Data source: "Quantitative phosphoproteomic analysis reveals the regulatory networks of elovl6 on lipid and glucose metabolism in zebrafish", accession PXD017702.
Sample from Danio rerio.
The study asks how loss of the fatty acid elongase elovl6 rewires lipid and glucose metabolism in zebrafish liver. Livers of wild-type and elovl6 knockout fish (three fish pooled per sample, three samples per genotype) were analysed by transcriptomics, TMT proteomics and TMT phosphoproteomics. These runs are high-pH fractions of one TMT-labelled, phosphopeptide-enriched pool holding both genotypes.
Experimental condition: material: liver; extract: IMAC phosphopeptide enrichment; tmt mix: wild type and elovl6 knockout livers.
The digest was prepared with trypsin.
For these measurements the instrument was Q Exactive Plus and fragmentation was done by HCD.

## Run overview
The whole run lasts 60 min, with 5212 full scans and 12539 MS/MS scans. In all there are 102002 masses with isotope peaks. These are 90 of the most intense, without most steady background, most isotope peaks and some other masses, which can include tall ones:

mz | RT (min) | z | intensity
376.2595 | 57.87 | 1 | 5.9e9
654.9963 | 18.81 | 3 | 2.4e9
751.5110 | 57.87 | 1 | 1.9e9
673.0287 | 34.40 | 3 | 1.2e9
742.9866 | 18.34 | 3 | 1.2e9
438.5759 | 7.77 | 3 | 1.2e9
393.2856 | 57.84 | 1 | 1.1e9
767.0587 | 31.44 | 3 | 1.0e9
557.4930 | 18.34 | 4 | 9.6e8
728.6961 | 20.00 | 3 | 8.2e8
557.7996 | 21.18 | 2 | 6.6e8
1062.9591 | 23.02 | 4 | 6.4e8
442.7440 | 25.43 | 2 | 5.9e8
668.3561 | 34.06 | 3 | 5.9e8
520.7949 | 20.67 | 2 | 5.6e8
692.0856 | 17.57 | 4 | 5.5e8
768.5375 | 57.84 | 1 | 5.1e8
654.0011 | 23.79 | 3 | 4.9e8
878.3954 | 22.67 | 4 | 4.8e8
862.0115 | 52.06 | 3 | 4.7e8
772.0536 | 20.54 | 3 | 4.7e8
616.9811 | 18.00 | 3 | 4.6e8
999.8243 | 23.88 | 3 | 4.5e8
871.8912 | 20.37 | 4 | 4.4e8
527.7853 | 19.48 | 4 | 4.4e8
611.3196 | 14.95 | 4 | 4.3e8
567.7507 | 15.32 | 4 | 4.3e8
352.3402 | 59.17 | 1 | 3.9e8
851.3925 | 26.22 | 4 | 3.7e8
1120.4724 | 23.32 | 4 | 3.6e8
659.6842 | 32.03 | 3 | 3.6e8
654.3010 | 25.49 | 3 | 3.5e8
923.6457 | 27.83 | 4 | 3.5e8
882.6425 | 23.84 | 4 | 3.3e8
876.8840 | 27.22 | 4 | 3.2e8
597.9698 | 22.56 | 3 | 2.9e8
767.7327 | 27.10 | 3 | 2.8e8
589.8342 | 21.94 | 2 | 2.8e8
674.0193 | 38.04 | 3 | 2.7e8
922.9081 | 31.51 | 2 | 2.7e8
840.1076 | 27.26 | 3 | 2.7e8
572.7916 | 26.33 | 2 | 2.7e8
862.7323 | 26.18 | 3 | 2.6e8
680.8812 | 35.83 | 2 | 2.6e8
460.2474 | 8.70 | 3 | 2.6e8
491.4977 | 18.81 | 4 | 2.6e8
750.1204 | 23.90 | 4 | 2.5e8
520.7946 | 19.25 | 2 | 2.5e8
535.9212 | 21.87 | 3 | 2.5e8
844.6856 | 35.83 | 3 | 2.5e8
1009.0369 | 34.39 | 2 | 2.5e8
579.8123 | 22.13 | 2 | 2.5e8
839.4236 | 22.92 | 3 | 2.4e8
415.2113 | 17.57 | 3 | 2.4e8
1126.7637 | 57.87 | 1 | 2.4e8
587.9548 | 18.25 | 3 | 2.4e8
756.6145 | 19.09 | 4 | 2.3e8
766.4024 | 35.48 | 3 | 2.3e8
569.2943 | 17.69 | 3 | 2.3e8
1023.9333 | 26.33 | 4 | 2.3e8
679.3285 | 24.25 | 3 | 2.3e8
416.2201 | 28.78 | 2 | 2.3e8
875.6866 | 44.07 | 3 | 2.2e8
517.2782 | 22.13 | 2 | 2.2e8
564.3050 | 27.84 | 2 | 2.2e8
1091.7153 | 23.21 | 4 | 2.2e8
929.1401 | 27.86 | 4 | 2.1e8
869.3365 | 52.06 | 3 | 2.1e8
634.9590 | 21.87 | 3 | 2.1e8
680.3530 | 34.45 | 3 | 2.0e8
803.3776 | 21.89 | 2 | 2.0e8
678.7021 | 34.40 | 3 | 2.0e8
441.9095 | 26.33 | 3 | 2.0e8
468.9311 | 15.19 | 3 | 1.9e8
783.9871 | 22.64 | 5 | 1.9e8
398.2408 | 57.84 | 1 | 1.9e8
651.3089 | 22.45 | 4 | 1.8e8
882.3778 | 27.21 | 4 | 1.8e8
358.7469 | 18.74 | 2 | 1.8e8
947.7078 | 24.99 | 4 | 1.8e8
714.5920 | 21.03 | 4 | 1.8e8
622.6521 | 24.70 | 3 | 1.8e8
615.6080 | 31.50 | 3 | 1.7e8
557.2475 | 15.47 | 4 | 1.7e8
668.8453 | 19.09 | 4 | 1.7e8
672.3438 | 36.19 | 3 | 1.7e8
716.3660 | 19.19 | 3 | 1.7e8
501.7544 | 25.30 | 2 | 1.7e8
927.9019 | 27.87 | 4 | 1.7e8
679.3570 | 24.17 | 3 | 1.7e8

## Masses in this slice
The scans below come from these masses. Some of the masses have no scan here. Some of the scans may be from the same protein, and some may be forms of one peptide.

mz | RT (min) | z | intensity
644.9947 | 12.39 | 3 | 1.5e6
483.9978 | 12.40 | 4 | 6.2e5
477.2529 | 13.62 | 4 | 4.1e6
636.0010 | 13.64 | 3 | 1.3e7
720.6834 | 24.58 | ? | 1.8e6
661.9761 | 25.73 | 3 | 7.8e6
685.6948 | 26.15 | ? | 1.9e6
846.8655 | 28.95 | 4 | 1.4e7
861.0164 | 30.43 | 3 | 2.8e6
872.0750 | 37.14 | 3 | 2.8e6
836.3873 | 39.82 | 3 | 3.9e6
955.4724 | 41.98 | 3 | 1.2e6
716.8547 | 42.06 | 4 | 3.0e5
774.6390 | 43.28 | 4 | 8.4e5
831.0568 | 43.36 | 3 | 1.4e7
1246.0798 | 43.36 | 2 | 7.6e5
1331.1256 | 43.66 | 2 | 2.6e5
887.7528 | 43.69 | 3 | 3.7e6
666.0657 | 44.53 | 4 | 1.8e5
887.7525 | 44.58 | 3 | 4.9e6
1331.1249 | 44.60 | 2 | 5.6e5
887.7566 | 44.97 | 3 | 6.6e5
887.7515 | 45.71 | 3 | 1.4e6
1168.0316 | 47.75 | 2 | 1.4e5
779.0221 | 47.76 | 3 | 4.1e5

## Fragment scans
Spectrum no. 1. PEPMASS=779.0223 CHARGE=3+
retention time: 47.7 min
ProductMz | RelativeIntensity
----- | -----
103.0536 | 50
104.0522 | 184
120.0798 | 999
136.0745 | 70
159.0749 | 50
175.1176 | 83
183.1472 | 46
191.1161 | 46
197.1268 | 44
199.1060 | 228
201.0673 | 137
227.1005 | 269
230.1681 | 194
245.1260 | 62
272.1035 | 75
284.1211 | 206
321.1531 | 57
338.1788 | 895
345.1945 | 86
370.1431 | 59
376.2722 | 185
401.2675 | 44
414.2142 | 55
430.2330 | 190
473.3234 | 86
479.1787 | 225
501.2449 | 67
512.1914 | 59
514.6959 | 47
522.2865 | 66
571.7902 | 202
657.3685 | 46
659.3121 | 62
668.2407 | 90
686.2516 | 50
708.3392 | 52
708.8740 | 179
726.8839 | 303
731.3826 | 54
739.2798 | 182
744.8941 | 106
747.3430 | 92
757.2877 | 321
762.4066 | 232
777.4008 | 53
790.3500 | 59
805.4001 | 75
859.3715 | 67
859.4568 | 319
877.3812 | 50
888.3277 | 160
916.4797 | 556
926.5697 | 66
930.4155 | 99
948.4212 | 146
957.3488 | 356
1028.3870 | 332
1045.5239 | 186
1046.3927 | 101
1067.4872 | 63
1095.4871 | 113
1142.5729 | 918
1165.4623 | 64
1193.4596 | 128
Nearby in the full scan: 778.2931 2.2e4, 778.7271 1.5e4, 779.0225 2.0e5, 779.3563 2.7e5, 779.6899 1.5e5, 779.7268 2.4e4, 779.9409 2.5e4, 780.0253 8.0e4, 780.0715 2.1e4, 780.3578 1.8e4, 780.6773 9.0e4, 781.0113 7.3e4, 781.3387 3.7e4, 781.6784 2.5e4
Assigned peaks:
mz,ion
175.1176,y1 +R
338.1788,y2 +Y
762.4066,y6
859.4568,y7 +P
430.2330,y7²⁺
916.4797,y8 +G
1045.5239,y9 +E
1142.5729,y10 +P
571.7902,y10²⁺
345.1945,b1 +(tmt)-D
512.1914,b2 +S(ph)
686.2516,b4 +SS
757.2877,b5 +A
888.3277,b6 +M
1046.3927,b8 +SA
1193.4596,b9 +F
321.1531,y2-NH3
414.2142,b2-H3PO4
501.2449,b3-H3PO4
668.2407,b4-H2O
659.3121,b5-H3PO4
739.2798,b5-H2O
790.3500,b6-H3PO4
877.3812,b7-H3PO4
957.3488,b7-H2O
948.4212,b8-H3PO4
1028.3870,b8-H2O
1095.4871,b9-H3PO4
1165.4623,a9
159.0749,internal SA
197.1268,internal PV
199.1060,internal PE-CO
227.1005,internal PE
245.1260,internal FP
284.1211,internal PEG
522.2865,internal PPVLD
104.0522,immonium M
120.0798,immonium F
136.0745,immonium Y
230.1681,whole tag
Assignment: (tmt)-DS(ph)SSAMSAFPEGPPVLDYR
Confidence: 95%

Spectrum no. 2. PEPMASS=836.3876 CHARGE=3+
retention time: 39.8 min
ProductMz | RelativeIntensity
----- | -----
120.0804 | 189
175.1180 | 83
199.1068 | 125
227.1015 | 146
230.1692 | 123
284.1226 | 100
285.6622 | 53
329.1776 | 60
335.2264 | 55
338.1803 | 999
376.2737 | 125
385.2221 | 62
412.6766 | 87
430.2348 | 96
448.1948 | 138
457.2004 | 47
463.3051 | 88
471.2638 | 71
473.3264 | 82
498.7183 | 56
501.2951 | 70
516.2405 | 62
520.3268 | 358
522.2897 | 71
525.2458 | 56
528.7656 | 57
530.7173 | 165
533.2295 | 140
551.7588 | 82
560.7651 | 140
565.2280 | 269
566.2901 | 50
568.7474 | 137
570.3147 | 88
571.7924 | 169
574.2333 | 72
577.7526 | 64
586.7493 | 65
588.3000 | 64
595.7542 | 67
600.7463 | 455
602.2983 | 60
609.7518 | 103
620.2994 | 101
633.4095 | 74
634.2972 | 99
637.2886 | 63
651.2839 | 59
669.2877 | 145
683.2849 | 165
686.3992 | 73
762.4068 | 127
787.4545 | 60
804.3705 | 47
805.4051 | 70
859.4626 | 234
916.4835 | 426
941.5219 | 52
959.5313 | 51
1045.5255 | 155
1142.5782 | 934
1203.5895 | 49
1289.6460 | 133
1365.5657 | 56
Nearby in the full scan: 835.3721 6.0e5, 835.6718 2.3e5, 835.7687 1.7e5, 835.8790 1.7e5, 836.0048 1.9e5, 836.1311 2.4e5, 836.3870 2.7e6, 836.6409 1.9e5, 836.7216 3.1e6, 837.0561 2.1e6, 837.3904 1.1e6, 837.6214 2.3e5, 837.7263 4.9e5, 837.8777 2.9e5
Relative to scan 1, this peptide measures about 172.10 Da heavier. Recurring here: that scan's y2, y6, y7, y7²⁺, y8, y9, y10 and y10²⁺. Shifted by that mass: that scan's b9 to 1365.5657 (b10 here).
Assigned peaks:
mz,ion
175.1180,y1 +R
338.1803,y2 +Y
566.2901,y4 +LD
762.4068,y6 +PV
859.4626,y7 +P
430.2348,y7²⁺
916.4835,y8 +G
1045.5255,y9 +E
1142.5782,y10 +P
571.7924,y10²⁺
1289.6460,y11 +F
501.2951,b2 +(tmt)-RD
457.2004,b6²⁺
530.7173,b7²⁺ +M(ox)
574.2333,b8²⁺ +S
609.7518,b9²⁺ +A
1365.5657,b10 +F
683.2849,b10²⁺
570.3147,b3-H3PO4
285.6622,b3-H3PO4²⁺
329.1776,b4-H3PO4²⁺
412.6766,b5-H2O²⁺
448.1948,b6-H2O²⁺
525.2458,b8-H3PO4²⁺
565.2280,b8-H2O²⁺
560.7651,b9-H3PO4²⁺
600.7463,b9-H2O²⁺
634.2972,b10-H3PO4²⁺
199.1068,internal PE-CO
227.1015,internal PE
284.1226,internal PEG
522.2897,internal PPVLD
588.3000,internal PVLDY
120.0804,immonium F
230.1692,whole tag
Assignment: (tmt)-RDS(ph)SSAM(ox)SAFPEGPPVLDYR
Confidence: 90%
Not ruled out: (tmt)-RDSS(ph)SAM(ox)SAFPEGPPVLDYR, probability 5%
The doubt is over which residue is modified.

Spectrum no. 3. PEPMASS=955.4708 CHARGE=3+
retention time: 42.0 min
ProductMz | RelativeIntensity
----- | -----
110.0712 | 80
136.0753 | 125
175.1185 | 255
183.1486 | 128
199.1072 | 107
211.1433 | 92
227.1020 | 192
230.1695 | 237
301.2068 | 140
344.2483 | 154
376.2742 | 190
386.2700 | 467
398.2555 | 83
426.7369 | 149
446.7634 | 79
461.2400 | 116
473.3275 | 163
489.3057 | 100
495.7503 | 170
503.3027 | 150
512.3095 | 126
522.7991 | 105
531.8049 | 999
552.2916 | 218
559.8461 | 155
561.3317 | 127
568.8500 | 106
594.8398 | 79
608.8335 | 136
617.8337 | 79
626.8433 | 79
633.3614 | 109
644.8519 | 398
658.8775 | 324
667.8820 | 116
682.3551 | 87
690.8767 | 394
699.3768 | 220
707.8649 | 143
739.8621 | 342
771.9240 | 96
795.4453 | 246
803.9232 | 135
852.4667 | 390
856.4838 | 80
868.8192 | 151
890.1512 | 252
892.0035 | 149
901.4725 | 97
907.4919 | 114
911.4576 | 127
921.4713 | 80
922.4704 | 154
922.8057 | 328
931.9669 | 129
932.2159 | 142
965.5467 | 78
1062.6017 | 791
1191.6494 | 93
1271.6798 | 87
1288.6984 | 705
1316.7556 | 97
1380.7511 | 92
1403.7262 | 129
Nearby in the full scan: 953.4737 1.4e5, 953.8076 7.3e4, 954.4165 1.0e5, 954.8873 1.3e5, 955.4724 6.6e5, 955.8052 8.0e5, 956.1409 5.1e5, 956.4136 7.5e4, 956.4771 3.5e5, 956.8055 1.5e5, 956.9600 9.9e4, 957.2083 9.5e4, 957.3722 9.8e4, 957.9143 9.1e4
Assigned peaks:
mz,ion
175.1185,y1 +R
561.3317,y5
795.4453,y7 +PH
852.4667,y8 +G
426.7369,y8²⁺
965.5467,y9 +L
1062.6017,y10 +P
531.8049,y10²⁺
1191.6494,y11 +E
1288.6984,y12 +P
644.8519,y12²⁺
1403.7262,y13 +D
386.2700,b1 +(tmt)-R
921.4713,b6
461.2400,b6²⁺
522.7991,y10-H2O²⁺
1271.6798,y12-NH3
495.7503,b7-H3PO4²⁺
552.2916,b8-H3PO4²⁺
608.8335,b9-H3PO4²⁺
682.3551,b10-H3PO4²⁺
739.8621,b11-H3PO4²⁺
922.8057,p-H3PO4³⁺
183.1486,internal PL-CO
199.1072,internal PE-CO
211.1433,internal PL
227.1020,internal PE
110.0712,immonium H
230.1695,whole tag
Assignment: (tmt)-RPAS(ph)TVS(ph)LLM(ox)DPEPLGPHTATIR
Confidence: 85%
Not ruled out: (tmt)-RPAST(ph)VS(ph)LLM(ox)DPEPLGPHTATIR, probability 15%
The doubt is over which residue is modified.

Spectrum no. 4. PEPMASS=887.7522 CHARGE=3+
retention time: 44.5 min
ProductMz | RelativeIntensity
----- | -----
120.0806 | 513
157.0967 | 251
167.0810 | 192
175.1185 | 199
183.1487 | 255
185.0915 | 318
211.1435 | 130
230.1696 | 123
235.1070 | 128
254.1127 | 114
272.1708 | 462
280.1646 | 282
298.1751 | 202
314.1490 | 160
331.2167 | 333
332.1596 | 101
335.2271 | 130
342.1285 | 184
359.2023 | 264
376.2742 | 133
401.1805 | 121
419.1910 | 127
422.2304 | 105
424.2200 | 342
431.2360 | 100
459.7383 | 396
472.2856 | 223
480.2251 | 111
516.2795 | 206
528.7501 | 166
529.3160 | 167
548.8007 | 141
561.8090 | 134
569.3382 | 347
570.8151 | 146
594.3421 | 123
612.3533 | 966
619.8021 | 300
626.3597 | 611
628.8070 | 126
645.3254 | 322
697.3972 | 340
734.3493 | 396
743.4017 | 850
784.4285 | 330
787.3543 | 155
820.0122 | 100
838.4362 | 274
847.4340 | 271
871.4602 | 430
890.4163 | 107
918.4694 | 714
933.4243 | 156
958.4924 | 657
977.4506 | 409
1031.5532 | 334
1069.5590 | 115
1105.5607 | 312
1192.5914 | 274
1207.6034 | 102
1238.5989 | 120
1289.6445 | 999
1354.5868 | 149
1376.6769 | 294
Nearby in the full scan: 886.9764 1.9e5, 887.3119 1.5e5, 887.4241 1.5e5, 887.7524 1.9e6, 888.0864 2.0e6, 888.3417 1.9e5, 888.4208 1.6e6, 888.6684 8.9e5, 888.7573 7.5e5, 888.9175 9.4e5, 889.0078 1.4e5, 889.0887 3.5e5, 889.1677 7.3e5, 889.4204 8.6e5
Assigned peaks:
mz,ion
175.1185,y1 +R
272.1708,y2 +P
359.2023,y3 +S
472.2856,y4 +L
569.3382,y5 +P
626.3597,y6 +G
697.3972,y7 +A
784.4285,y8 +S
871.4602,y9 +S
958.4924,y10 +S
1105.5607,y11 +F
1192.5914,y12 +S
1289.6445,y13 +P
645.3254,y13²⁺
1376.6769,y14 +S
331.2167,b1 +(tmt)-T
529.3160,b3 +PT
612.3533,b4-H3PO4
890.4163,b6-H2O
977.4506,b7-H3PO4
1354.5868,b10-H2O
157.0967,internal SP-CO
167.0810,internal SP-H2O
183.1487,internal PL-CO
185.0915,internal SP
211.1435,internal PL
235.1070,internal SF
280.1646,internal PLS-H2O
298.1751,internal PLS
314.1490,internal PSF-H2O
332.1596,internal PSF
419.1910,internal SPSF
120.0806,immonium F
230.1696,whole tag
Assignment: (tmt)-TPTT(ph)PTS(ph)PLSPSFSSSAGPLSPR
Confidence: 50%
Not ruled out: (tmt)-TPTT(ph)PT(ph)SPLSPSFSSSAGPLSPR, probability 45%
The doubt is over which residue is modified.

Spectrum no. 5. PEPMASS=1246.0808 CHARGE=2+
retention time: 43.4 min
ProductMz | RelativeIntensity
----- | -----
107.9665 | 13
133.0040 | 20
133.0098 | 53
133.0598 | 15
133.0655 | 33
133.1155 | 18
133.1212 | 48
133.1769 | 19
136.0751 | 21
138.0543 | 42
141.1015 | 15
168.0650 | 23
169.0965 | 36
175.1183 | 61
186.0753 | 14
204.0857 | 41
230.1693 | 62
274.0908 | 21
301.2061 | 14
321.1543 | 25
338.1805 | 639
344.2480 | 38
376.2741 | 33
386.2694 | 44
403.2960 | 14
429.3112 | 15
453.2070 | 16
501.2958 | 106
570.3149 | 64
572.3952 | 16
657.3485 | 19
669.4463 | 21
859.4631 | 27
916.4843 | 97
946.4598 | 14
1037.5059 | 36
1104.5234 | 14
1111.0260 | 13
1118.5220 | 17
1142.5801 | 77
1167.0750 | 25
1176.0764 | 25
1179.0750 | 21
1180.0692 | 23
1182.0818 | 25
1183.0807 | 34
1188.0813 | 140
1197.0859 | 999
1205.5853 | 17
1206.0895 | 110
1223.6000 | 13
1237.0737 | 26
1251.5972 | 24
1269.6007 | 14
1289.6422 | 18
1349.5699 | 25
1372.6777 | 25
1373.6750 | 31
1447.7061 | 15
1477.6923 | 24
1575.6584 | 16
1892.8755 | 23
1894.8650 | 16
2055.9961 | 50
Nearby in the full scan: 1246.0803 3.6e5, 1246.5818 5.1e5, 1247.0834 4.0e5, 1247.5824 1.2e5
Against scan 2, the neutral mass is about 15.99 Da lighter. The peaks in common include scan 2's b2, y1, y2, y7, y8, y10 and y11. Moved by the same mass: scan 2's b10 to 1349.5699.
Assigned peaks:
mz,ion
175.1183,y1 +R
338.1805,y2 +Y
453.2070,y3 +D
859.4631,y7
916.4843,y8 +G
1142.5801,y10 +PE
1289.6422,y11 +F
1447.7061,y13 +SA
386.2694,b1 +(tmt)-R
501.2958,b2 +D
1349.5699,b10
1575.6584,b12 +PE
321.1543,y2-NH3
1892.8755,y18-H3PO4
570.3149,b3-H3PO4
657.3485,b4-H3PO4
946.4598,b7-H3PO4
1104.5234,b9-H3PO4
1251.5972,b10-H3PO4
1477.6923,b12-H3PO4
2055.9961,b18-H3PO4
1197.0859,p-H3PO4²⁺
1237.0737,p-H2O²⁺
136.0751,immonium Y
230.1693,whole tag
Assignment: (tmt)-RDS(ph)SSAMSAFPEGPPVLDYR
Confidence: 65%
Not ruled out: (tmt)-RDSS(ph)SAMSAFPEGPPVLDYR, probability 20%; (tmt)-RDSSS(ph)AMSAFPEGPPVLDYR, probability 15%
The doubt is over which residue is modified.

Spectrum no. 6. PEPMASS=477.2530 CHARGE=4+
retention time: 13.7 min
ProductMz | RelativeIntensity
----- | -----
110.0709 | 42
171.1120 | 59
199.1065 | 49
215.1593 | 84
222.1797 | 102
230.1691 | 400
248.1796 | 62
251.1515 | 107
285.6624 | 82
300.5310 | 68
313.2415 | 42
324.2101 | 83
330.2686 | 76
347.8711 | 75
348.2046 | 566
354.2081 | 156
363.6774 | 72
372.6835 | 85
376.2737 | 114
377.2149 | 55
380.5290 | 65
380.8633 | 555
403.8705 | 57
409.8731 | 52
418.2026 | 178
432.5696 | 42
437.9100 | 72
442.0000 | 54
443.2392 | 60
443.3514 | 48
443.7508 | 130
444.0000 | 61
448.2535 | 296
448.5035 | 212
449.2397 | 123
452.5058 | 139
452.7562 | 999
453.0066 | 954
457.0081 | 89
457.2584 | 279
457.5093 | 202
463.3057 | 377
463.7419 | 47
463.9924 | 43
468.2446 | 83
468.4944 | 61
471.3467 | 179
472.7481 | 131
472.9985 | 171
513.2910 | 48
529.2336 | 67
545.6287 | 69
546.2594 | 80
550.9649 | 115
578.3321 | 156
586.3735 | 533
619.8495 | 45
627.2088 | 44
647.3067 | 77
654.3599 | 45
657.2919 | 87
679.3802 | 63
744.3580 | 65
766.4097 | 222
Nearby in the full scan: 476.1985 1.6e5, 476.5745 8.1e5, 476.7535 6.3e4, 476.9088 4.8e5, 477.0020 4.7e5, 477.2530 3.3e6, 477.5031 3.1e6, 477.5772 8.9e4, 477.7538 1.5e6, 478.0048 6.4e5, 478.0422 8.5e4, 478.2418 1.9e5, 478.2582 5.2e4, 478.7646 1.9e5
Assigned peaks:
mz,ion
376.2737,y1 +K(tmt)
463.3057,y2 +S
578.3321,y3 +D
679.3802,y4 +T
766.4097,y5 +S
619.8495,y7²⁺ +K(tmt)D
251.1515,b2²⁺ +(tmt)-RD
380.8633,b5³⁺ +S(ph)K(tmt)D
409.8731,b6³⁺ +S
654.3599,y8-H3PO4²⁺
285.6624,b3-H3PO4²⁺
452.7562,p-H3PO4⁴⁺
472.7481,p-H2O⁴⁺
472.9985,p-NH3⁴⁺
230.1691,whole tag
453.0066,p-H3PO4⁴⁺ 13C
Assignment: (tmt)-RDS(ph)K(tmt)DSTDSK(tmt)
Confidence: 98%

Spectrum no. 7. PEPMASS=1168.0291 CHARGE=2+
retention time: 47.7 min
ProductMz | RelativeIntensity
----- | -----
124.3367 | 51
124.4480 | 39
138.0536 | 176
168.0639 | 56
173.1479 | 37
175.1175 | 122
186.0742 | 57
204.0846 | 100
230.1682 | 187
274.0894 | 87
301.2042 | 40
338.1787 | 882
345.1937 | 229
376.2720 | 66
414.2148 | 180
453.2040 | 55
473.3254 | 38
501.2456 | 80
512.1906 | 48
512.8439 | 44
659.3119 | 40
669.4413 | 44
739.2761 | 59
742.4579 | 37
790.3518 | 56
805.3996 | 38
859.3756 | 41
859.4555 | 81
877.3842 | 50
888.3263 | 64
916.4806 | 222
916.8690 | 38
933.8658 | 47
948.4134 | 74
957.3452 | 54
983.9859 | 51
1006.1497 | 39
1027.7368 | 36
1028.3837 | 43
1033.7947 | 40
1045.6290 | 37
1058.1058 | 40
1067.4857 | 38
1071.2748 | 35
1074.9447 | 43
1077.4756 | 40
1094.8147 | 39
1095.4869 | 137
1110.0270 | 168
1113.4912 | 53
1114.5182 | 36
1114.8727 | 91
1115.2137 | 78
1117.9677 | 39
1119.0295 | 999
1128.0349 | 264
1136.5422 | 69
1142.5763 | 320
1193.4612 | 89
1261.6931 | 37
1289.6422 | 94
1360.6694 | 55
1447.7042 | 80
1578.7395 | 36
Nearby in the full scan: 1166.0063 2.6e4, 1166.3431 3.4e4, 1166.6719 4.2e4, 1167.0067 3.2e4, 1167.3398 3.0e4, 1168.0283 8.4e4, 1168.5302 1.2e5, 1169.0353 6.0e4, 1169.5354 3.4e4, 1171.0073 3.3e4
The same neutral mass as scan 1, in a different charge state and at about the same time. Recurring here: scan 1's b2, b6, b9, y1, y2, y7, y8 and y10.
Assigned peaks:
mz,ion
175.1175,y1 +R
338.1787,y2 +Y
453.2040,y3 +D
859.4555,y7
916.4806,y8 +G
1142.5763,y10 +PE
1289.6422,y11 +F
1360.6694,y12 +A
1447.7042,y13 +S
1578.7395,y14 +M
345.1937,b1 +(tmt)-D
512.1906,b2 +S(ph)
888.3263,b6
1193.4612,b9 +SAF
414.2148,b2-H3PO4
501.2456,b3-H3PO4
659.3119,b5-H3PO4
739.2761,b5-H2O
790.3518,b6-H3PO4
877.3842,b7-H3PO4
957.3452,b7-H2O
948.4134,b8-H3PO4
1028.3837,b8-H2O
1095.4869,b9-H3PO4
1119.0295,p-H3PO4²⁺
230.1682,whole tag
Assignment: (tmt)-DS(ph)SSAMSAFPEGPPVLDYR
Confidence: 98%

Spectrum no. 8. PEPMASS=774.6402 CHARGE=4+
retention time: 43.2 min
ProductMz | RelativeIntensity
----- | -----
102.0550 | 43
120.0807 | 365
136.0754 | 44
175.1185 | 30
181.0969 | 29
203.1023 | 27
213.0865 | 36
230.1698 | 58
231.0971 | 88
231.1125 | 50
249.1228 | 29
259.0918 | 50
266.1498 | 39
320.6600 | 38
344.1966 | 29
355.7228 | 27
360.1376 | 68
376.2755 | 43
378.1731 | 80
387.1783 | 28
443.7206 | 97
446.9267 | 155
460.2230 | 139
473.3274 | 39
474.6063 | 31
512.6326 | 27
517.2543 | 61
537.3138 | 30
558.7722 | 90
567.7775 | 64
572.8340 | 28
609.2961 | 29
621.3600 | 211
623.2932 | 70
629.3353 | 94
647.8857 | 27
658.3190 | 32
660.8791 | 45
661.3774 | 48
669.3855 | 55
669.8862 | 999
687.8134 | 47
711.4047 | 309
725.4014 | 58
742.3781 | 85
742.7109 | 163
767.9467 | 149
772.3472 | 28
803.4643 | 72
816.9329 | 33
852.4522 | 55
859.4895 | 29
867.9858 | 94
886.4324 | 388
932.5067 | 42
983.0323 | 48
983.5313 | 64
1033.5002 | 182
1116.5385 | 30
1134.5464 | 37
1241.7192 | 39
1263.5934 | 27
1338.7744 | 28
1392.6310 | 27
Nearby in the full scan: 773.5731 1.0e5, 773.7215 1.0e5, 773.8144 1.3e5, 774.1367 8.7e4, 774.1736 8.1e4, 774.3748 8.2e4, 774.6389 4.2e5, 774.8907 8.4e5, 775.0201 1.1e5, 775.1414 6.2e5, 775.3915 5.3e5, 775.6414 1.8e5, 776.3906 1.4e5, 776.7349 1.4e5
Assigned peaks:
mz,ion
175.1185,y1 +R
629.3353,y6
537.3138,y8²⁺ +SK(tmt)
572.8340,y9²⁺ +A
1241.7192,y10 +P
621.3600,y10²⁺
1338.7744,y11 +P
669.8862,y11²⁺
446.9267,y11³⁺
816.9329,y13²⁺ +LT(ph)
852.4522,y14²⁺ +A
460.2230,b2 +(tmt)-DD
658.3190,b4 +PT
886.4324,b6 +DL
1033.5002,b7 +F
1134.5464,b8 +T
1263.5934,b9 +E
1392.6310,b10 +E
660.8791,y11-H2O²⁺
661.3774,y11-NH3²⁺
711.4047,y12-H3PO4²⁺
767.9467,y13-H3PO4²⁺
803.4643,y14-H3PO4²⁺
867.9858,y15-H3PO4²⁺
932.5067,y16-H3PO4²⁺
983.0323,y17-H3PO4²⁺
1116.5385,b8-H2O
203.1023,internal TE-CO
213.0865,internal DP
231.0971,internal TE
231.1125,internal FT-H2O
249.1228,internal FT
259.0918,internal EE
266.1498,internal PPA
360.1376,internal TEE
102.0550,immonium E
120.0807,immonium F
230.1698,whole tag
983.5313,y17-H3PO4²⁺ 13C
Assignment: (tmt)-DDPTDLFTEEALT(ph)PPASK(tmt)PAANTR
Confidence: 99%

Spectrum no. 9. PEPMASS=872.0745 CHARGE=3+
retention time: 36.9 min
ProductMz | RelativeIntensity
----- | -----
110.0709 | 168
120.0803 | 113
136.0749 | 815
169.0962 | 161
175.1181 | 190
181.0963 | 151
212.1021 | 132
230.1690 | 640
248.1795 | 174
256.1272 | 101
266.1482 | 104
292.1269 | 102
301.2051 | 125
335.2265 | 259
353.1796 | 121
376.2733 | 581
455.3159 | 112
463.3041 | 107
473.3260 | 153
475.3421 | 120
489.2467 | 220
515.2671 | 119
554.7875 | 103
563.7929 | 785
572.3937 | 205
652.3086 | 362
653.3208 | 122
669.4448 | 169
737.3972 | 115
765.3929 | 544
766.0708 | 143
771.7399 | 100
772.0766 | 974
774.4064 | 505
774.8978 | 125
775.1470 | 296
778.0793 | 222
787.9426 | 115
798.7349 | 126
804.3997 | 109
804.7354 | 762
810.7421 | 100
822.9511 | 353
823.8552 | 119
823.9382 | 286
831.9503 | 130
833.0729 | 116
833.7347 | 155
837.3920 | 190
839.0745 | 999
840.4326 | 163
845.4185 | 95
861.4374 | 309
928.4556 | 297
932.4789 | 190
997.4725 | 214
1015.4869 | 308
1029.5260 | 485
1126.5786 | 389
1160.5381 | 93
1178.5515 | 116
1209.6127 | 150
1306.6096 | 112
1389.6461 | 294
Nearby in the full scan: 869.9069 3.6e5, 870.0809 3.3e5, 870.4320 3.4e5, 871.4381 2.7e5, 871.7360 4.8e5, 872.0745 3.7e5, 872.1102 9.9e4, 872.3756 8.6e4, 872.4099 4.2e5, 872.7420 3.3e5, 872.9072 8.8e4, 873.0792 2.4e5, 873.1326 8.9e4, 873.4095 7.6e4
Assigned peaks:
mz,ion
175.1181,y1 +R
774.4064,y7
861.4374,y8 +S
932.4789,y9 +A
1029.5260,y10 +P
515.2671,y10²⁺
1126.5786,y11 +P
563.7929,y11²⁺
489.2467,b3 +(tmt)-GSD
652.3086,b4 +Y
765.3929,b5 +I
928.4556,b6 +Y
1015.4869,b7 +S
1178.5515,b8 +Y
1306.6096,b9 +Q
554.7875,y11-H2O²⁺
1209.6127,y12-H3PO4
997.4725,b7-H2O
1160.5381,b8-H2O
1389.6461,b10-H3PO4
737.3972,a5
839.0745,p-H3PO4³⁺
169.0962,internal PA
256.1272,internal PAS
266.1482,internal PPA
292.1269,internal YQ
353.1796,internal PPAS
136.0749,immonium Y
230.1690,whole tag
Assignment: (tmt)-GSDYIYSYQT(ph)PPASPSNTLSR picked at isotope +1
Confidence: 99%

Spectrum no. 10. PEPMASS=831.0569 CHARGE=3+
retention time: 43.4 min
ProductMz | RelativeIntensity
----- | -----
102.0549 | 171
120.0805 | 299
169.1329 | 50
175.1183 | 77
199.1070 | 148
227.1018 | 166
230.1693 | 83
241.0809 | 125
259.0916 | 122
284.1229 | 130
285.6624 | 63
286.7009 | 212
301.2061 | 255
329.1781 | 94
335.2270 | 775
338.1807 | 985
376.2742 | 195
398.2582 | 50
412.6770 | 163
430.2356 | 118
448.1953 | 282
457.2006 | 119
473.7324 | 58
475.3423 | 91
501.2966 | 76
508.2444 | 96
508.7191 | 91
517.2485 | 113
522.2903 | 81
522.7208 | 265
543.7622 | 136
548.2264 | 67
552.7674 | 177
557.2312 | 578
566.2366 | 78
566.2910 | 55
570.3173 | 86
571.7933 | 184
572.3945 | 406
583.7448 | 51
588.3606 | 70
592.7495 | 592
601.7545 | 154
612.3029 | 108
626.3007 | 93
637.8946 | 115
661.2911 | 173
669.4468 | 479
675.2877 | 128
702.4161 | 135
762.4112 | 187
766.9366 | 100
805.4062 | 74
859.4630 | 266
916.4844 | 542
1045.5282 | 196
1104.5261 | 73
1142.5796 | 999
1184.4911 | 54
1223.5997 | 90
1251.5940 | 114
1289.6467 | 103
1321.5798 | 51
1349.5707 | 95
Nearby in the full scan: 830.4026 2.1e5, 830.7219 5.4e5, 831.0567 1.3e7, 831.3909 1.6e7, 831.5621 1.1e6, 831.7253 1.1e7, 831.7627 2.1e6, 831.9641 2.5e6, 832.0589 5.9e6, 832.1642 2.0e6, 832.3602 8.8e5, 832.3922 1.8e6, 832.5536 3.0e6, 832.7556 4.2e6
Against scan 2, the neutral mass is about 15.99 Da lighter. The peaks in common include that scan's y6, y7, y7²⁺, y8, y9, y10, y10²⁺ and y11. Shifted by that mass, divided by the ion's charge: that scan's b7²⁺ to 522.7208, b8²⁺ to 566.2366, b9²⁺ to 601.7545, b10 to 1349.5707, b10²⁺ to 675.2877.
Assigned peaks:
mz,ion
175.1183,y1 +R
338.1807,y2 +Y
566.2910,y4 +LD
762.4112,y6 +PV
859.4630,y7 +P
430.2356,y7²⁺
916.4844,y8 +G
1045.5282,y9 +E
1142.5796,y10 +P
571.7933,y10²⁺
1289.6467,y11 +F
501.2966,b2 +(tmt)-RD
457.2006,b6²⁺
522.7208,b7²⁺ +M
566.2366,b8²⁺ +S
601.7545,b9²⁺ +A
1349.5707,b10 +F
675.2877,b10²⁺
570.3173,b3-H3PO4
285.6624,b3-H3PO4²⁺
329.1781,b4-H3PO4²⁺
412.6770,b5-H2O²⁺
448.1953,b6-H2O²⁺
473.7324,b7-H3PO4²⁺
517.2485,b8-H3PO4²⁺
557.2312,b8-H2O²⁺
1104.5261,b9-H3PO4
1184.4911,b9-H2O
552.7674,b9-H3PO4²⁺
592.7495,b9-H2O²⁺
1251.5940,b10-H3PO4
626.3007,b10-H3PO4²⁺
1321.5798,a10
199.1070,internal PE-CO
227.1018,internal PE
284.1229,internal PEG
522.2903,internal PPVLD
102.0549,immonium E
120.0805,immonium F
230.1693,whole tag
Assignment: (tmt)-RDS(ph)SSAMSAFPEGPPVLDYR
Confidence: 90%
Not ruled out: (tmt)-RDSS(ph)SAMSAFPEGPPVLDYR, probability 5%
The doubt is over which residue is modified.

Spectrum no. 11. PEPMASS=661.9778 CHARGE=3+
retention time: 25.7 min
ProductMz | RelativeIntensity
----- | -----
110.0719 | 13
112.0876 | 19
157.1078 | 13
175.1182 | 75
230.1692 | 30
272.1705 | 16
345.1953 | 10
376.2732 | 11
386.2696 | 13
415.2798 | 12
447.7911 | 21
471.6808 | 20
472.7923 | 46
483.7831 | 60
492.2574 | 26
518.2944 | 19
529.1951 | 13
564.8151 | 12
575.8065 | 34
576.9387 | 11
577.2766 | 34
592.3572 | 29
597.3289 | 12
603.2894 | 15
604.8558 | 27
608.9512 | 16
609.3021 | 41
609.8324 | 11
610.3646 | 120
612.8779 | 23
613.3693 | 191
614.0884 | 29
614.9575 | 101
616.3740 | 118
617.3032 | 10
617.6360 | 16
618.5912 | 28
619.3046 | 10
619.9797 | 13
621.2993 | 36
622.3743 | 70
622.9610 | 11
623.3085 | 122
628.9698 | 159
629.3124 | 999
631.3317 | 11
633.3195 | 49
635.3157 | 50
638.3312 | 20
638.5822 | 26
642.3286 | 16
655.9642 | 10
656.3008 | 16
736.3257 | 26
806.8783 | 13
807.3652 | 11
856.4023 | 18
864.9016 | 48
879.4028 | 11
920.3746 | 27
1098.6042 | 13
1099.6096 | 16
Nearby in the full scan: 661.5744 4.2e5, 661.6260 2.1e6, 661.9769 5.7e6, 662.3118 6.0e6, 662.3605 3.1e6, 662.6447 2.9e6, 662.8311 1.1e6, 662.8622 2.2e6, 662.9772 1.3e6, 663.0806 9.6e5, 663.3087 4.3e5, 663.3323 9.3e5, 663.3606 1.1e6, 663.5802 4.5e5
Assigned peaks: -
Assignment: no peptide assigned

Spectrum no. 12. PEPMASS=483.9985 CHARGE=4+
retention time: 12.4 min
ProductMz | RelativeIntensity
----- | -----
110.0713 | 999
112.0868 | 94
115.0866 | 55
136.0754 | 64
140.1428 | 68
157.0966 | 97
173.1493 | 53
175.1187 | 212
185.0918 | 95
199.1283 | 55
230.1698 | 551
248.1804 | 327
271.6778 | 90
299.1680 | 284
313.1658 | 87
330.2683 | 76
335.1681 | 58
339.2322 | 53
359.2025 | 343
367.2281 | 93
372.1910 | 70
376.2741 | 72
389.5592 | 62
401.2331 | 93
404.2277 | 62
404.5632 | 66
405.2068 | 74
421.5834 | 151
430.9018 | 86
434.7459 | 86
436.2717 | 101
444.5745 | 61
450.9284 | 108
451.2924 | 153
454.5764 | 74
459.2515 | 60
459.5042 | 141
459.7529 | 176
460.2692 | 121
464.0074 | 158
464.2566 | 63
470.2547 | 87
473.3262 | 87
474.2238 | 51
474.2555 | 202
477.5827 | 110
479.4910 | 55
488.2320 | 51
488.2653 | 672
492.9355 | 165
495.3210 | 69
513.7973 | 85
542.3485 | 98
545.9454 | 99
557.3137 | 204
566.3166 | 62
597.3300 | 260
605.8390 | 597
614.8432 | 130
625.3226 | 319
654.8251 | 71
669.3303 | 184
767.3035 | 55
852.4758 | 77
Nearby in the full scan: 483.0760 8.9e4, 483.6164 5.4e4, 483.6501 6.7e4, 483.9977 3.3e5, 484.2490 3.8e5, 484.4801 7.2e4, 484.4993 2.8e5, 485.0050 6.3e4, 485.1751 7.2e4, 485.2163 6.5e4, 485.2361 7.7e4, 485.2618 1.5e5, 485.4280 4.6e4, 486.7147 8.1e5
Assigned peaks:
mz,ion
175.1187,y1 +R
359.2025,y3 +PS
767.3035,y7
654.8251,y10²⁺ +PSK(tmt)
401.2331,b2 +(tmt)-NG
488.2653,b3 +S
625.3226,b4 +H
313.1658,b4²⁺
405.2068,b6²⁺ +PS
389.5592,b7³⁺ +K(tmt)
669.3303,y7-H3PO4
335.1681,y7-H3PO4²⁺
513.7973,y8-H3PO4²⁺
557.3137,y9-H3PO4²⁺
605.8390,y10-H3PO4²⁺
470.2547,b3-H2O
460.2692,a3
597.3300,a4
459.5042,p-H3PO4⁴⁺
479.4910,p-H2O⁴⁺
157.0966,internal PS-CO
185.0918,internal PS
542.3485,internal PSK(tmt)
110.0713,immonium H
112.0868,immonium R-NH3
230.1698,whole tag
459.7529,p-H3PO4⁴⁺ 13C
Assignment: (tmt)-NGSHPSK(tmt)PSGS(ph)PSR
Confidence: 85%
Not ruled out: (tmt)-NGSHPSK(tmt)PS(ph)GSPSR, probability 10%
The doubt is over which residue is modified.

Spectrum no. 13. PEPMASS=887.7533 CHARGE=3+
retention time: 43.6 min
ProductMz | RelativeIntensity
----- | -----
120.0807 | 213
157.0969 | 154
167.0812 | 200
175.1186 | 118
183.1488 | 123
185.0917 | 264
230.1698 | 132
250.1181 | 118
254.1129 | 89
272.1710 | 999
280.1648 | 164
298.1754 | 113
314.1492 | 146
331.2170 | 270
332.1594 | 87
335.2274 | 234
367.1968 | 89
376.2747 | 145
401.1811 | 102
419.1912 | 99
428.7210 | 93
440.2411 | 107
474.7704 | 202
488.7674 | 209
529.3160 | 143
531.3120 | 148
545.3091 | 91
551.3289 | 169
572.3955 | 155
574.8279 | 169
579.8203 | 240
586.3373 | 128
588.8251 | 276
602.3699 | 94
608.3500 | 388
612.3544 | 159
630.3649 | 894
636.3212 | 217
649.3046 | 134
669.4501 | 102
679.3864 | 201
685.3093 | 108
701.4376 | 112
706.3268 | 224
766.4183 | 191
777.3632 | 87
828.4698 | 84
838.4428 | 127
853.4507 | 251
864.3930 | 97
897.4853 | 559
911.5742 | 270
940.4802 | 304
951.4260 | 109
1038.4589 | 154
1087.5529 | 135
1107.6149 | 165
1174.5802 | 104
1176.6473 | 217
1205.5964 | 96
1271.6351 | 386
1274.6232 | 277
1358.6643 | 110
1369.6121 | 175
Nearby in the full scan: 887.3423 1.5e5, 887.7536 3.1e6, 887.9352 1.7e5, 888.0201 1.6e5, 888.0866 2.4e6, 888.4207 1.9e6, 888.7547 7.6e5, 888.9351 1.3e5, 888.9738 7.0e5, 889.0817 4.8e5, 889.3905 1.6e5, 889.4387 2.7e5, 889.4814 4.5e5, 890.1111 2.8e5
Assigned peaks:
mz,ion
175.1186,y1 +R
272.1710,y2 +P
649.3046,y5 +PLS(ph)
706.3268,y6 +G
777.3632,y7 +A
864.3930,y8 +S
951.4260,y9 +S
1038.4589,y10 +S
1369.6121,y13 +PSF
685.3093,y13²⁺
331.2170,b1 +(tmt)-T
529.3160,b3 +PT
630.3649,b4 +T
828.4698,b6 +PT
1205.5964,b9 +S(ph)PL
551.3289,y5-H3PO4
608.3500,y6-H3PO4
679.3864,y7-H3PO4
766.4183,y8-H3PO4
853.4507,y9-H3PO4
940.4802,y10-H3PO4
1087.5529,y11-H3PO4
1174.5802,y12-H3PO4
1271.6351,y13-H3PO4
636.3212,y13-H3PO4²⁺
1358.6643,y14-H3PO4
612.3544,b4-H2O
897.4853,b7-H3PO4
1107.6149,b9-H3PO4
1274.6232,b10-H2O
602.3699,a4
157.0969,internal SP-CO
167.0812,internal SP-H2O
185.0917,internal SP
280.1648,internal PLS-H2O
298.1754,internal PLS
314.1492,internal PSF-H2O
332.1594,internal PSF
419.1912,internal SPSF
120.0807,immonium F
230.1698,whole tag
Assignment: (tmt)-TPTTPTS(ph)PLSPSFSSSAGPLS(ph)PR
Confidence: 98%

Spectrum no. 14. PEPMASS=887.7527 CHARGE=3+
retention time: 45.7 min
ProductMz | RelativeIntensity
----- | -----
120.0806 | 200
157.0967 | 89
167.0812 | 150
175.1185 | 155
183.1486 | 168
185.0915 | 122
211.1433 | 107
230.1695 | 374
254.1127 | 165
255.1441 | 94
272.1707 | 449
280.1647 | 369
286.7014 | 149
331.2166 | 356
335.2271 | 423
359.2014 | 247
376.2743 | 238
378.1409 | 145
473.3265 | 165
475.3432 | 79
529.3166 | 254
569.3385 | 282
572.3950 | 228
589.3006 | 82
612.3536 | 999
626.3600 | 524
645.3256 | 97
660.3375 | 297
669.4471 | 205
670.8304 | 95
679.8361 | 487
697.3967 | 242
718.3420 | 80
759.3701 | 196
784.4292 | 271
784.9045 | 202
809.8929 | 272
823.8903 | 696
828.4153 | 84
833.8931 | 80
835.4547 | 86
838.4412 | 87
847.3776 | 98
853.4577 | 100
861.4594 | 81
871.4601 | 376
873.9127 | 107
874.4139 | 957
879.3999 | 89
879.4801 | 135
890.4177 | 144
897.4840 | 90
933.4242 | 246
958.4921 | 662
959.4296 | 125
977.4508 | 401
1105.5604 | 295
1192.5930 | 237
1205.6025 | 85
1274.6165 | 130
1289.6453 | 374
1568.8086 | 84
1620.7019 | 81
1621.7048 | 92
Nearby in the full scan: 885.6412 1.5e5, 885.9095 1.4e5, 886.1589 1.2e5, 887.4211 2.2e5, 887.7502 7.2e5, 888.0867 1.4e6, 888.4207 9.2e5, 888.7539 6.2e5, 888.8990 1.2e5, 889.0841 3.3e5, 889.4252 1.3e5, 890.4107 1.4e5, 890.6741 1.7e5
Same precursor as scan 13, but 2 min later. A modification may sit on another residue here, which would move the fragments between the two sites. The peaks in common include that scan's b1, b3, b9, y1 and y2.
Assigned peaks:
mz,ion
175.1185,y1 +R
272.1707,y2 +P
359.2014,y3 +S
569.3385,y5 +PL
626.3600,y6 +G
697.3967,y7 +A
784.4292,y8 +S
871.4601,y9 +S
958.4921,y10 +S
1105.5604,y11 +F
1192.5930,y12 +S
1289.6453,y13 +P
645.3256,y13²⁺
833.8931,y16²⁺ +PLS(ph)
331.2166,b1 +(tmt)-T
529.3166,b3 +PT
1205.6025,b9
255.1441,y2-NH3
853.4577,y9-H2O
679.8361,y14-H3PO4²⁺
1568.8086,y16-H3PO4
784.9045,y16-H3PO4²⁺
828.4153,y17-H3PO4²⁺
612.3536,b4-H3PO4
890.4177,b6-H2O
897.4840,b7-H3PO4
977.4508,b7-H2O
1274.6165,b10-H3PO4
157.0967,internal SP-CO
167.0812,internal SP-H2O
183.1486,internal PL-CO
185.0915,internal SP
211.1433,internal PL
378.1409,internal PLS(ph)
120.0806,immonium F
230.1695,whole tag
Assignment: (tmt)-TPTT(ph)PTSPLS(ph)PSFSSSAGPLSPR
Confidence: 90%
Not ruled out: (tmt)-TPTTPTS(ph)PLS(ph)PSFSSSAGPLSPR, probability 5%
The doubt is over which residue is modified.

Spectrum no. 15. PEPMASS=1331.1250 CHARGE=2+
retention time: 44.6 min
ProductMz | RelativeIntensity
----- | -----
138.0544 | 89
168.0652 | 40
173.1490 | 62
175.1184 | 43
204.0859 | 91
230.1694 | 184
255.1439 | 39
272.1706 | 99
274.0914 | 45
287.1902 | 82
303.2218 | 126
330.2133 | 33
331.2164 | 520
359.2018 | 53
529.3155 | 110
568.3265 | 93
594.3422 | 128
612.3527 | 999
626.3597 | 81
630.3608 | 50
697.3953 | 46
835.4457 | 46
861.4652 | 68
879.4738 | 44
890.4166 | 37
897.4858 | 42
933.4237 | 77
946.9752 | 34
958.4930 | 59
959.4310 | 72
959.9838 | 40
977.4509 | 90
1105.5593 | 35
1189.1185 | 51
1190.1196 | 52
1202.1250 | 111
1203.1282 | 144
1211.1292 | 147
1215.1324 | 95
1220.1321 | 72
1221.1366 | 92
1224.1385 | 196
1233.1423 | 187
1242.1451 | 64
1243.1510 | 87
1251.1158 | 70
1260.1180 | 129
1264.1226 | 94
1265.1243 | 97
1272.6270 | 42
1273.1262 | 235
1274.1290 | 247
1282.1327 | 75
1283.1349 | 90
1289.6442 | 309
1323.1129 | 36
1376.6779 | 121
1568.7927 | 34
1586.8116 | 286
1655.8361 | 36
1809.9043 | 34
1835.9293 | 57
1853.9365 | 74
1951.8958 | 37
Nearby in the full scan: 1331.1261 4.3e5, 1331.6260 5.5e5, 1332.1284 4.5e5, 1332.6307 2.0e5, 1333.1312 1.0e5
Same neutral mass as scan 14, at another charge. A modification may sit on another residue here, which would move the fragments between the two sites. Shared peaks include that scan's y1, y2, y3, y6, y7, y10, y11 and y13.
Assigned peaks:
mz,ion
175.1184,y1 +R
272.1706,y2 +P
359.2018,y3 +S
626.3597,y6 +GPL
697.3953,y7 +A
958.4930,y10 +SSS
1105.5593,y11 +F
1289.6442,y13 +PS
1376.6779,y14 +S
1586.8116,y16 +PL
1951.8958,y19 +PTS(ph)
331.2164,b1 +(tmt)-T
529.3155,b3 +PT
255.1439,y2-NH3
1272.6270,y13-NH3
1568.7927,y16-H2O
1655.8361,y17-H3PO4
1853.9365,y19-H3PO4
612.3527,b4-H3PO4
890.4166,b6-H2O
977.4509,b7-H3PO4
303.2218,a1
1282.1327,p-H3PO4²⁺
230.1694,whole tag
Assignment: (tmt)-TPTT(ph)PTS(ph)PLSPSFSSSAGPLSPR
Confidence: 70%
Not ruled out: (tmt)-TPTT(ph)PT(ph)SPLSPSFSSSAGPLSPR, probability 15%; (tmt)-TPTTPT(ph)S(ph)PLSPSFSSSAGPLSPR, probability 10%
The doubt is over which residue is modified.

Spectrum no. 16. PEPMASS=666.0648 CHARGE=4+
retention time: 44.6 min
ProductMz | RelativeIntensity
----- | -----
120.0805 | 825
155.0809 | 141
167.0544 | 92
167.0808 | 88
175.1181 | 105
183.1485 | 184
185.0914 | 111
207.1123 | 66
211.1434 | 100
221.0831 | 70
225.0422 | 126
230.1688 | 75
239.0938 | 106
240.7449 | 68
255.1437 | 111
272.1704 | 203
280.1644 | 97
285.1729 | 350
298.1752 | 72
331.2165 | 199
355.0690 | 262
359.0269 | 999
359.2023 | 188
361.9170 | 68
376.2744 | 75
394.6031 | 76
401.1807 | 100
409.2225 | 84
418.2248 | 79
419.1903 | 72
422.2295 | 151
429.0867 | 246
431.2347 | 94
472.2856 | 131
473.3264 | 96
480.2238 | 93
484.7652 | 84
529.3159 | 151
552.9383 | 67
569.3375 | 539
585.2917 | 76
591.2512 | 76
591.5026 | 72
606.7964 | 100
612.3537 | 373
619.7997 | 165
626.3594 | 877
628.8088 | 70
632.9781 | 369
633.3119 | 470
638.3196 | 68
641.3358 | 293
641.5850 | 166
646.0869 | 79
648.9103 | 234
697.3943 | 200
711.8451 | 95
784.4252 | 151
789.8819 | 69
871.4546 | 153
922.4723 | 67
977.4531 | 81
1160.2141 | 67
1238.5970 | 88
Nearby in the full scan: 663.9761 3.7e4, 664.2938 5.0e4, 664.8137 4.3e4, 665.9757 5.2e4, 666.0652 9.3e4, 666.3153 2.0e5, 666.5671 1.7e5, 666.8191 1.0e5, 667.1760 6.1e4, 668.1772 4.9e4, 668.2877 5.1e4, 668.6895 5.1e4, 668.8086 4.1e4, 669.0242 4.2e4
The same neutral mass as scan 14, in a different charge state. A modification may sit on another residue here, which would move the fragments between the two sites. Shared peaks include scan 14's y1, y2, y3, y5, y6, y7, y8 and y9.
Assigned peaks:
mz,ion
175.1181,y1 +R
272.1704,y2 +P
359.2023,y3 +S
472.2856,y4 +L
569.3375,y5 +P
285.1729,y5²⁺
626.3594,y6 +G
697.3943,y7 +A
784.4252,y8 +S
871.4546,y9 +S
331.2165,b1 +(tmt)-T
529.3159,b3 +PT
255.1437,y2-NH3
612.3537,b4-H3PO4
977.4531,b7-H3PO4
155.0809,internal GP
167.0808,internal SP-H2O
183.1485,internal PL-CO
185.0914,internal SP
211.1434,internal PL
280.1644,internal PLS-H2O
298.1752,internal PLS
419.1903,internal SPSF
120.0805,immonium F
230.1688,whole tag
Assignment: (tmt)-TPTT(ph)PTS(ph)PLSPSFSSSAGPLSPR
Confidence: 55%
Not ruled out: (tmt)-TPTT(ph)PTSPLS(ph)PSFSSSAGPLSPR, probability 15%; (tmt)-TPTT(ph)PT(ph)SPLSPSFSSSAGPLSPR, probability 5%
The doubt is over which residue is modified.

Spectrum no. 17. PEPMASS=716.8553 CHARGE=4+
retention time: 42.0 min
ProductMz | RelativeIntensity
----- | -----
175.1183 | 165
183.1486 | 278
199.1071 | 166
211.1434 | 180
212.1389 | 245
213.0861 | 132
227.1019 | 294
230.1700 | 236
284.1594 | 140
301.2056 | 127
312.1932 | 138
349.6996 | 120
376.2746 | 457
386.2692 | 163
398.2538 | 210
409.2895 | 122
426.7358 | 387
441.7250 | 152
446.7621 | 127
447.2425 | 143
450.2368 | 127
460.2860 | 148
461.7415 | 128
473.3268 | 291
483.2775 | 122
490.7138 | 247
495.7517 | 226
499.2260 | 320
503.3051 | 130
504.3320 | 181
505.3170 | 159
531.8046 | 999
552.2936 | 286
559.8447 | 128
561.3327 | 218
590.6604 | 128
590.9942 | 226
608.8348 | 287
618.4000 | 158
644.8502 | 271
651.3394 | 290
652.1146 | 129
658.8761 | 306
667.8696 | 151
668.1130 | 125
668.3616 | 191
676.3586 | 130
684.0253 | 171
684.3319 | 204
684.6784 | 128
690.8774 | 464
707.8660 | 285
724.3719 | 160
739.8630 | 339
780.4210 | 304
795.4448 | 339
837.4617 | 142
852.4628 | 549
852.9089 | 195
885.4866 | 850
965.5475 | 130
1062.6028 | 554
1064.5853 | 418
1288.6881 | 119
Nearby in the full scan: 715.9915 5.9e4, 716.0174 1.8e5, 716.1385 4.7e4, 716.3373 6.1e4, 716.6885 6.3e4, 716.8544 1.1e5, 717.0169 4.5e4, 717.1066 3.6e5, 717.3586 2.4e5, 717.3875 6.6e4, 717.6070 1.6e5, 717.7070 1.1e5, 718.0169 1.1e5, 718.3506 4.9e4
The same neutral mass as scan 3, at another charge and at about the same time. Recurring here: that scan's y7, y8, y8²⁺, y9, y10, y10²⁺, y12 and y12²⁺.
Assigned peaks:
mz,ion
175.1183,y1 +R
460.2860,y4 +ATI
561.3327,y5 +T
349.6996,y6²⁺ +H
795.4448,y7 +P
852.4628,y8 +G
426.7358,y8²⁺
965.5475,y9 +L
483.2775,y9²⁺
1062.6028,y10 +P
531.8046,y10²⁺
1288.6881,y12 +PE
644.8502,y12²⁺
386.2692,b1 +(tmt)-R
312.1932,b4-H3PO4²⁺
495.7517,b7-H3PO4²⁺
552.2936,b8-H3PO4²⁺
608.8348,b9-H3PO4²⁺
739.8630,b11-H3PO4²⁺
852.9089,b13-H3PO4²⁺
230.1700,whole tag
Assignment: (tmt)-RPAS(ph)TVS(ph)LLM(ox)DPEPLGPHTATIR
Confidence: 75%
Not ruled out: (tmt)-RPAS(ph)T(ph)VSLLM(ox)DPEPLGPHTATIR, probability 20%
The doubt is over which residue is modified.

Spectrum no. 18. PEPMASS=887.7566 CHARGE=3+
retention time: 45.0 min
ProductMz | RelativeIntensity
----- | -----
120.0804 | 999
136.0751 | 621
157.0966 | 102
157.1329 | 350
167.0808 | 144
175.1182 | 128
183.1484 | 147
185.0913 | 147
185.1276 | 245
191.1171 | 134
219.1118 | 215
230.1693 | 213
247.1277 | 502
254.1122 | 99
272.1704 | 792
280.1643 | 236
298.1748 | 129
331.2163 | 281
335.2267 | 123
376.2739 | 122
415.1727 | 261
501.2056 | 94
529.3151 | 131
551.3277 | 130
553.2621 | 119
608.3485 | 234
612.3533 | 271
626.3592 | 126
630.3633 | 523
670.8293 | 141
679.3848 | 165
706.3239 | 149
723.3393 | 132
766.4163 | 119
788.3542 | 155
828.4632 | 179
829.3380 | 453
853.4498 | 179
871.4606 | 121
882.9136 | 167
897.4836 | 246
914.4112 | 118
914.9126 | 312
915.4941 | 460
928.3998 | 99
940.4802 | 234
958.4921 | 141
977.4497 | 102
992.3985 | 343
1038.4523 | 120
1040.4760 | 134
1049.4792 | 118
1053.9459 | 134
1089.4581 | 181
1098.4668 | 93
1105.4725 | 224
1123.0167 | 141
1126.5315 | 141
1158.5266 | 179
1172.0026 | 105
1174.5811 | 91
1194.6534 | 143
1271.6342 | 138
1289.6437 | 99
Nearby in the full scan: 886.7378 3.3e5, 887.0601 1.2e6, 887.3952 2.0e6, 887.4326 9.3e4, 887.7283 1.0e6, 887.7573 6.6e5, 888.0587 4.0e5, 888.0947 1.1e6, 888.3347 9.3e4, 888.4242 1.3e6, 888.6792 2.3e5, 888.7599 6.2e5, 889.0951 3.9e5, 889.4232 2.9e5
Same precursor as scan 13. A modification may sit on another residue here, which would move the fragments between the two sites. The peaks in common include that scan's b1, b3, b4, b6, y1, y2, y6 and y10.
Assigned peaks:
mz,ion
175.1182,y1 +R
272.1704,y2 +P
706.3239,y6
1038.4523,y10
331.2163,b1 +(tmt)-T
529.3151,b3 +PT
630.3633,b4 +T
828.4632,b6 +PT
915.4941,b7 +S
551.3277,y5-H3PO4
608.3485,y6-H3PO4
679.3848,y7-H3PO4
766.4163,y8-H3PO4
853.4498,y9-H3PO4
940.4802,y10-H3PO4
1174.5811,y12-H3PO4
1271.6342,y13-H3PO4
612.3533,b4-H2O
897.4836,b7-H2O
1194.6534,b10-H3PO4
157.0966,internal SP-CO
167.0808,internal SP-H2O
185.0913,internal SP
280.1643,internal SPL-H2O
298.1748,internal SPL
120.0804,immonium F
230.1693,whole tag
Assignment: (tmt)-TPTTPTSPLS(ph)PSFSSSAGPLS(ph)PR
Confidence: 80%
Not ruled out: (tmt)-TPTTPTS(ph)PLSPSFSSSAGPLS(ph)PR, probability 15%
The doubt is over which residue is modified.

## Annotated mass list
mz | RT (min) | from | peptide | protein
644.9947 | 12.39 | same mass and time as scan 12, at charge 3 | (tmt)-NGSHPSK(tmt)PSGS(ph)PSR (site uncertain) | tcea3
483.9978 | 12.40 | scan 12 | (tmt)-NGSHPSK(tmt)PSGS(ph)PSR (site uncertain) | tcea3
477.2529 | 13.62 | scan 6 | (tmt)-RDS(ph)K(tmt)DSTDSK(tmt) | tcea3
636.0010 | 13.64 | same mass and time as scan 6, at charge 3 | (tmt)-RDS(ph)K(tmt)DSTDSK(tmt) | tcea3
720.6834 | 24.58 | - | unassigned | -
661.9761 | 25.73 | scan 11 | unassigned | -
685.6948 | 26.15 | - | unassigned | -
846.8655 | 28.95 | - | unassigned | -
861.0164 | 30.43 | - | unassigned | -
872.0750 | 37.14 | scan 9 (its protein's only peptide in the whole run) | (tmt)-GSDYIYSYQT(ph)PPASPSNTLSR picked at isotope +1 | mtss1 (rests on one peptide)
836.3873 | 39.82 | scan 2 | (tmt)-RDS(ph)SSAM(ox)SAFPEGPPVLDYR (site uncertain) | abcc12
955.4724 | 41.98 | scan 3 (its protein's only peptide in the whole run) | (tmt)-RPAS(ph)TVS(ph)LLM(ox)DPEPLGPHTATIR (site uncertain) | mtss1 (rests on one peptide)
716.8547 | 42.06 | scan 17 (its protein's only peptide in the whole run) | (tmt)-RPAS(ph)TVS(ph)LLM(ox)DPEPLGPHTATIR (site uncertain) | mtss1 (rests on one peptide)
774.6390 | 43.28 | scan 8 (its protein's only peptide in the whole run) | (tmt)-DDPTDLFTEEALT(ph)PPASK(tmt)PAANTR | snx1a (rests on one peptide)
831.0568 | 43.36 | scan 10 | (tmt)-RDS(ph)SSAMSAFPEGPPVLDYR (site uncertain) | abcc12
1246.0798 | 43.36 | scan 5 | (tmt)-RDS(ph)SSAMSAFPEGPPVLDYR (site uncertain) | abcc12
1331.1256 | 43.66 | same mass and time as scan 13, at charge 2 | (tmt)-TPTTPTS(ph)PLSPSFSSSAGPLS(ph)PR | tcea3
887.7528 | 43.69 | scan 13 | (tmt)-TPTTPTS(ph)PLSPSFSSSAGPLS(ph)PR | tcea3
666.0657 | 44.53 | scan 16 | (tmt)-TPTT(ph)PTS(ph)PLSPSFSSSAGPLSPR (uncertain) | tcea3, if the peptide is right
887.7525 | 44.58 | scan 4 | (tmt)-TPTT(ph)PTS(ph)PLSPSFSSSAGPLSPR (site uncertain) | tcea3
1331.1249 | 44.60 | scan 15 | (tmt)-TPTT(ph)PTS(ph)PLSPSFSSSAGPLSPR (site uncertain) | tcea3
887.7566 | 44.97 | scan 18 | (tmt)-TPTTPTSPLS(ph)PSFSSSAGPLS(ph)PR (site uncertain) | tcea3
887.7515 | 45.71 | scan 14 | (tmt)-TPTT(ph)PTSPLS(ph)PSFSSSAGPLSPR (site uncertain) | tcea3
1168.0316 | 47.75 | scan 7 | (tmt)-DS(ph)SSAMSAFPEGPPVLDYR | abcc12
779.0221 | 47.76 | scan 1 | (tmt)-DS(ph)SSAMSAFPEGPPVLDYR | abcc12

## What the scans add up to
- Scans 1, 2, 5, 7 and 10: 2 peptides of ATP-binding cassette sub-family C member 5 (abcc12, F8W557). These scans cover residues 20-39 of its 1368 residues.
- Scans 3, 9 and 17: 2 peptides of Protein MTSS 1 isoform X1 (mtss1, A0AB32TQT7). These scans cover residues 249-269 and 487-509 of its 743 residues.
- Scans 4, 6, 12, 13, 14, 15 and 18: 3 peptides of Transcription elongation factor A protein 3 isoform X1 (tcea3, A0A8M2B4P3). These scans cover residues 95-108, 538-547 and 593-615 of its 783 residues. Scan 16 may belong here too.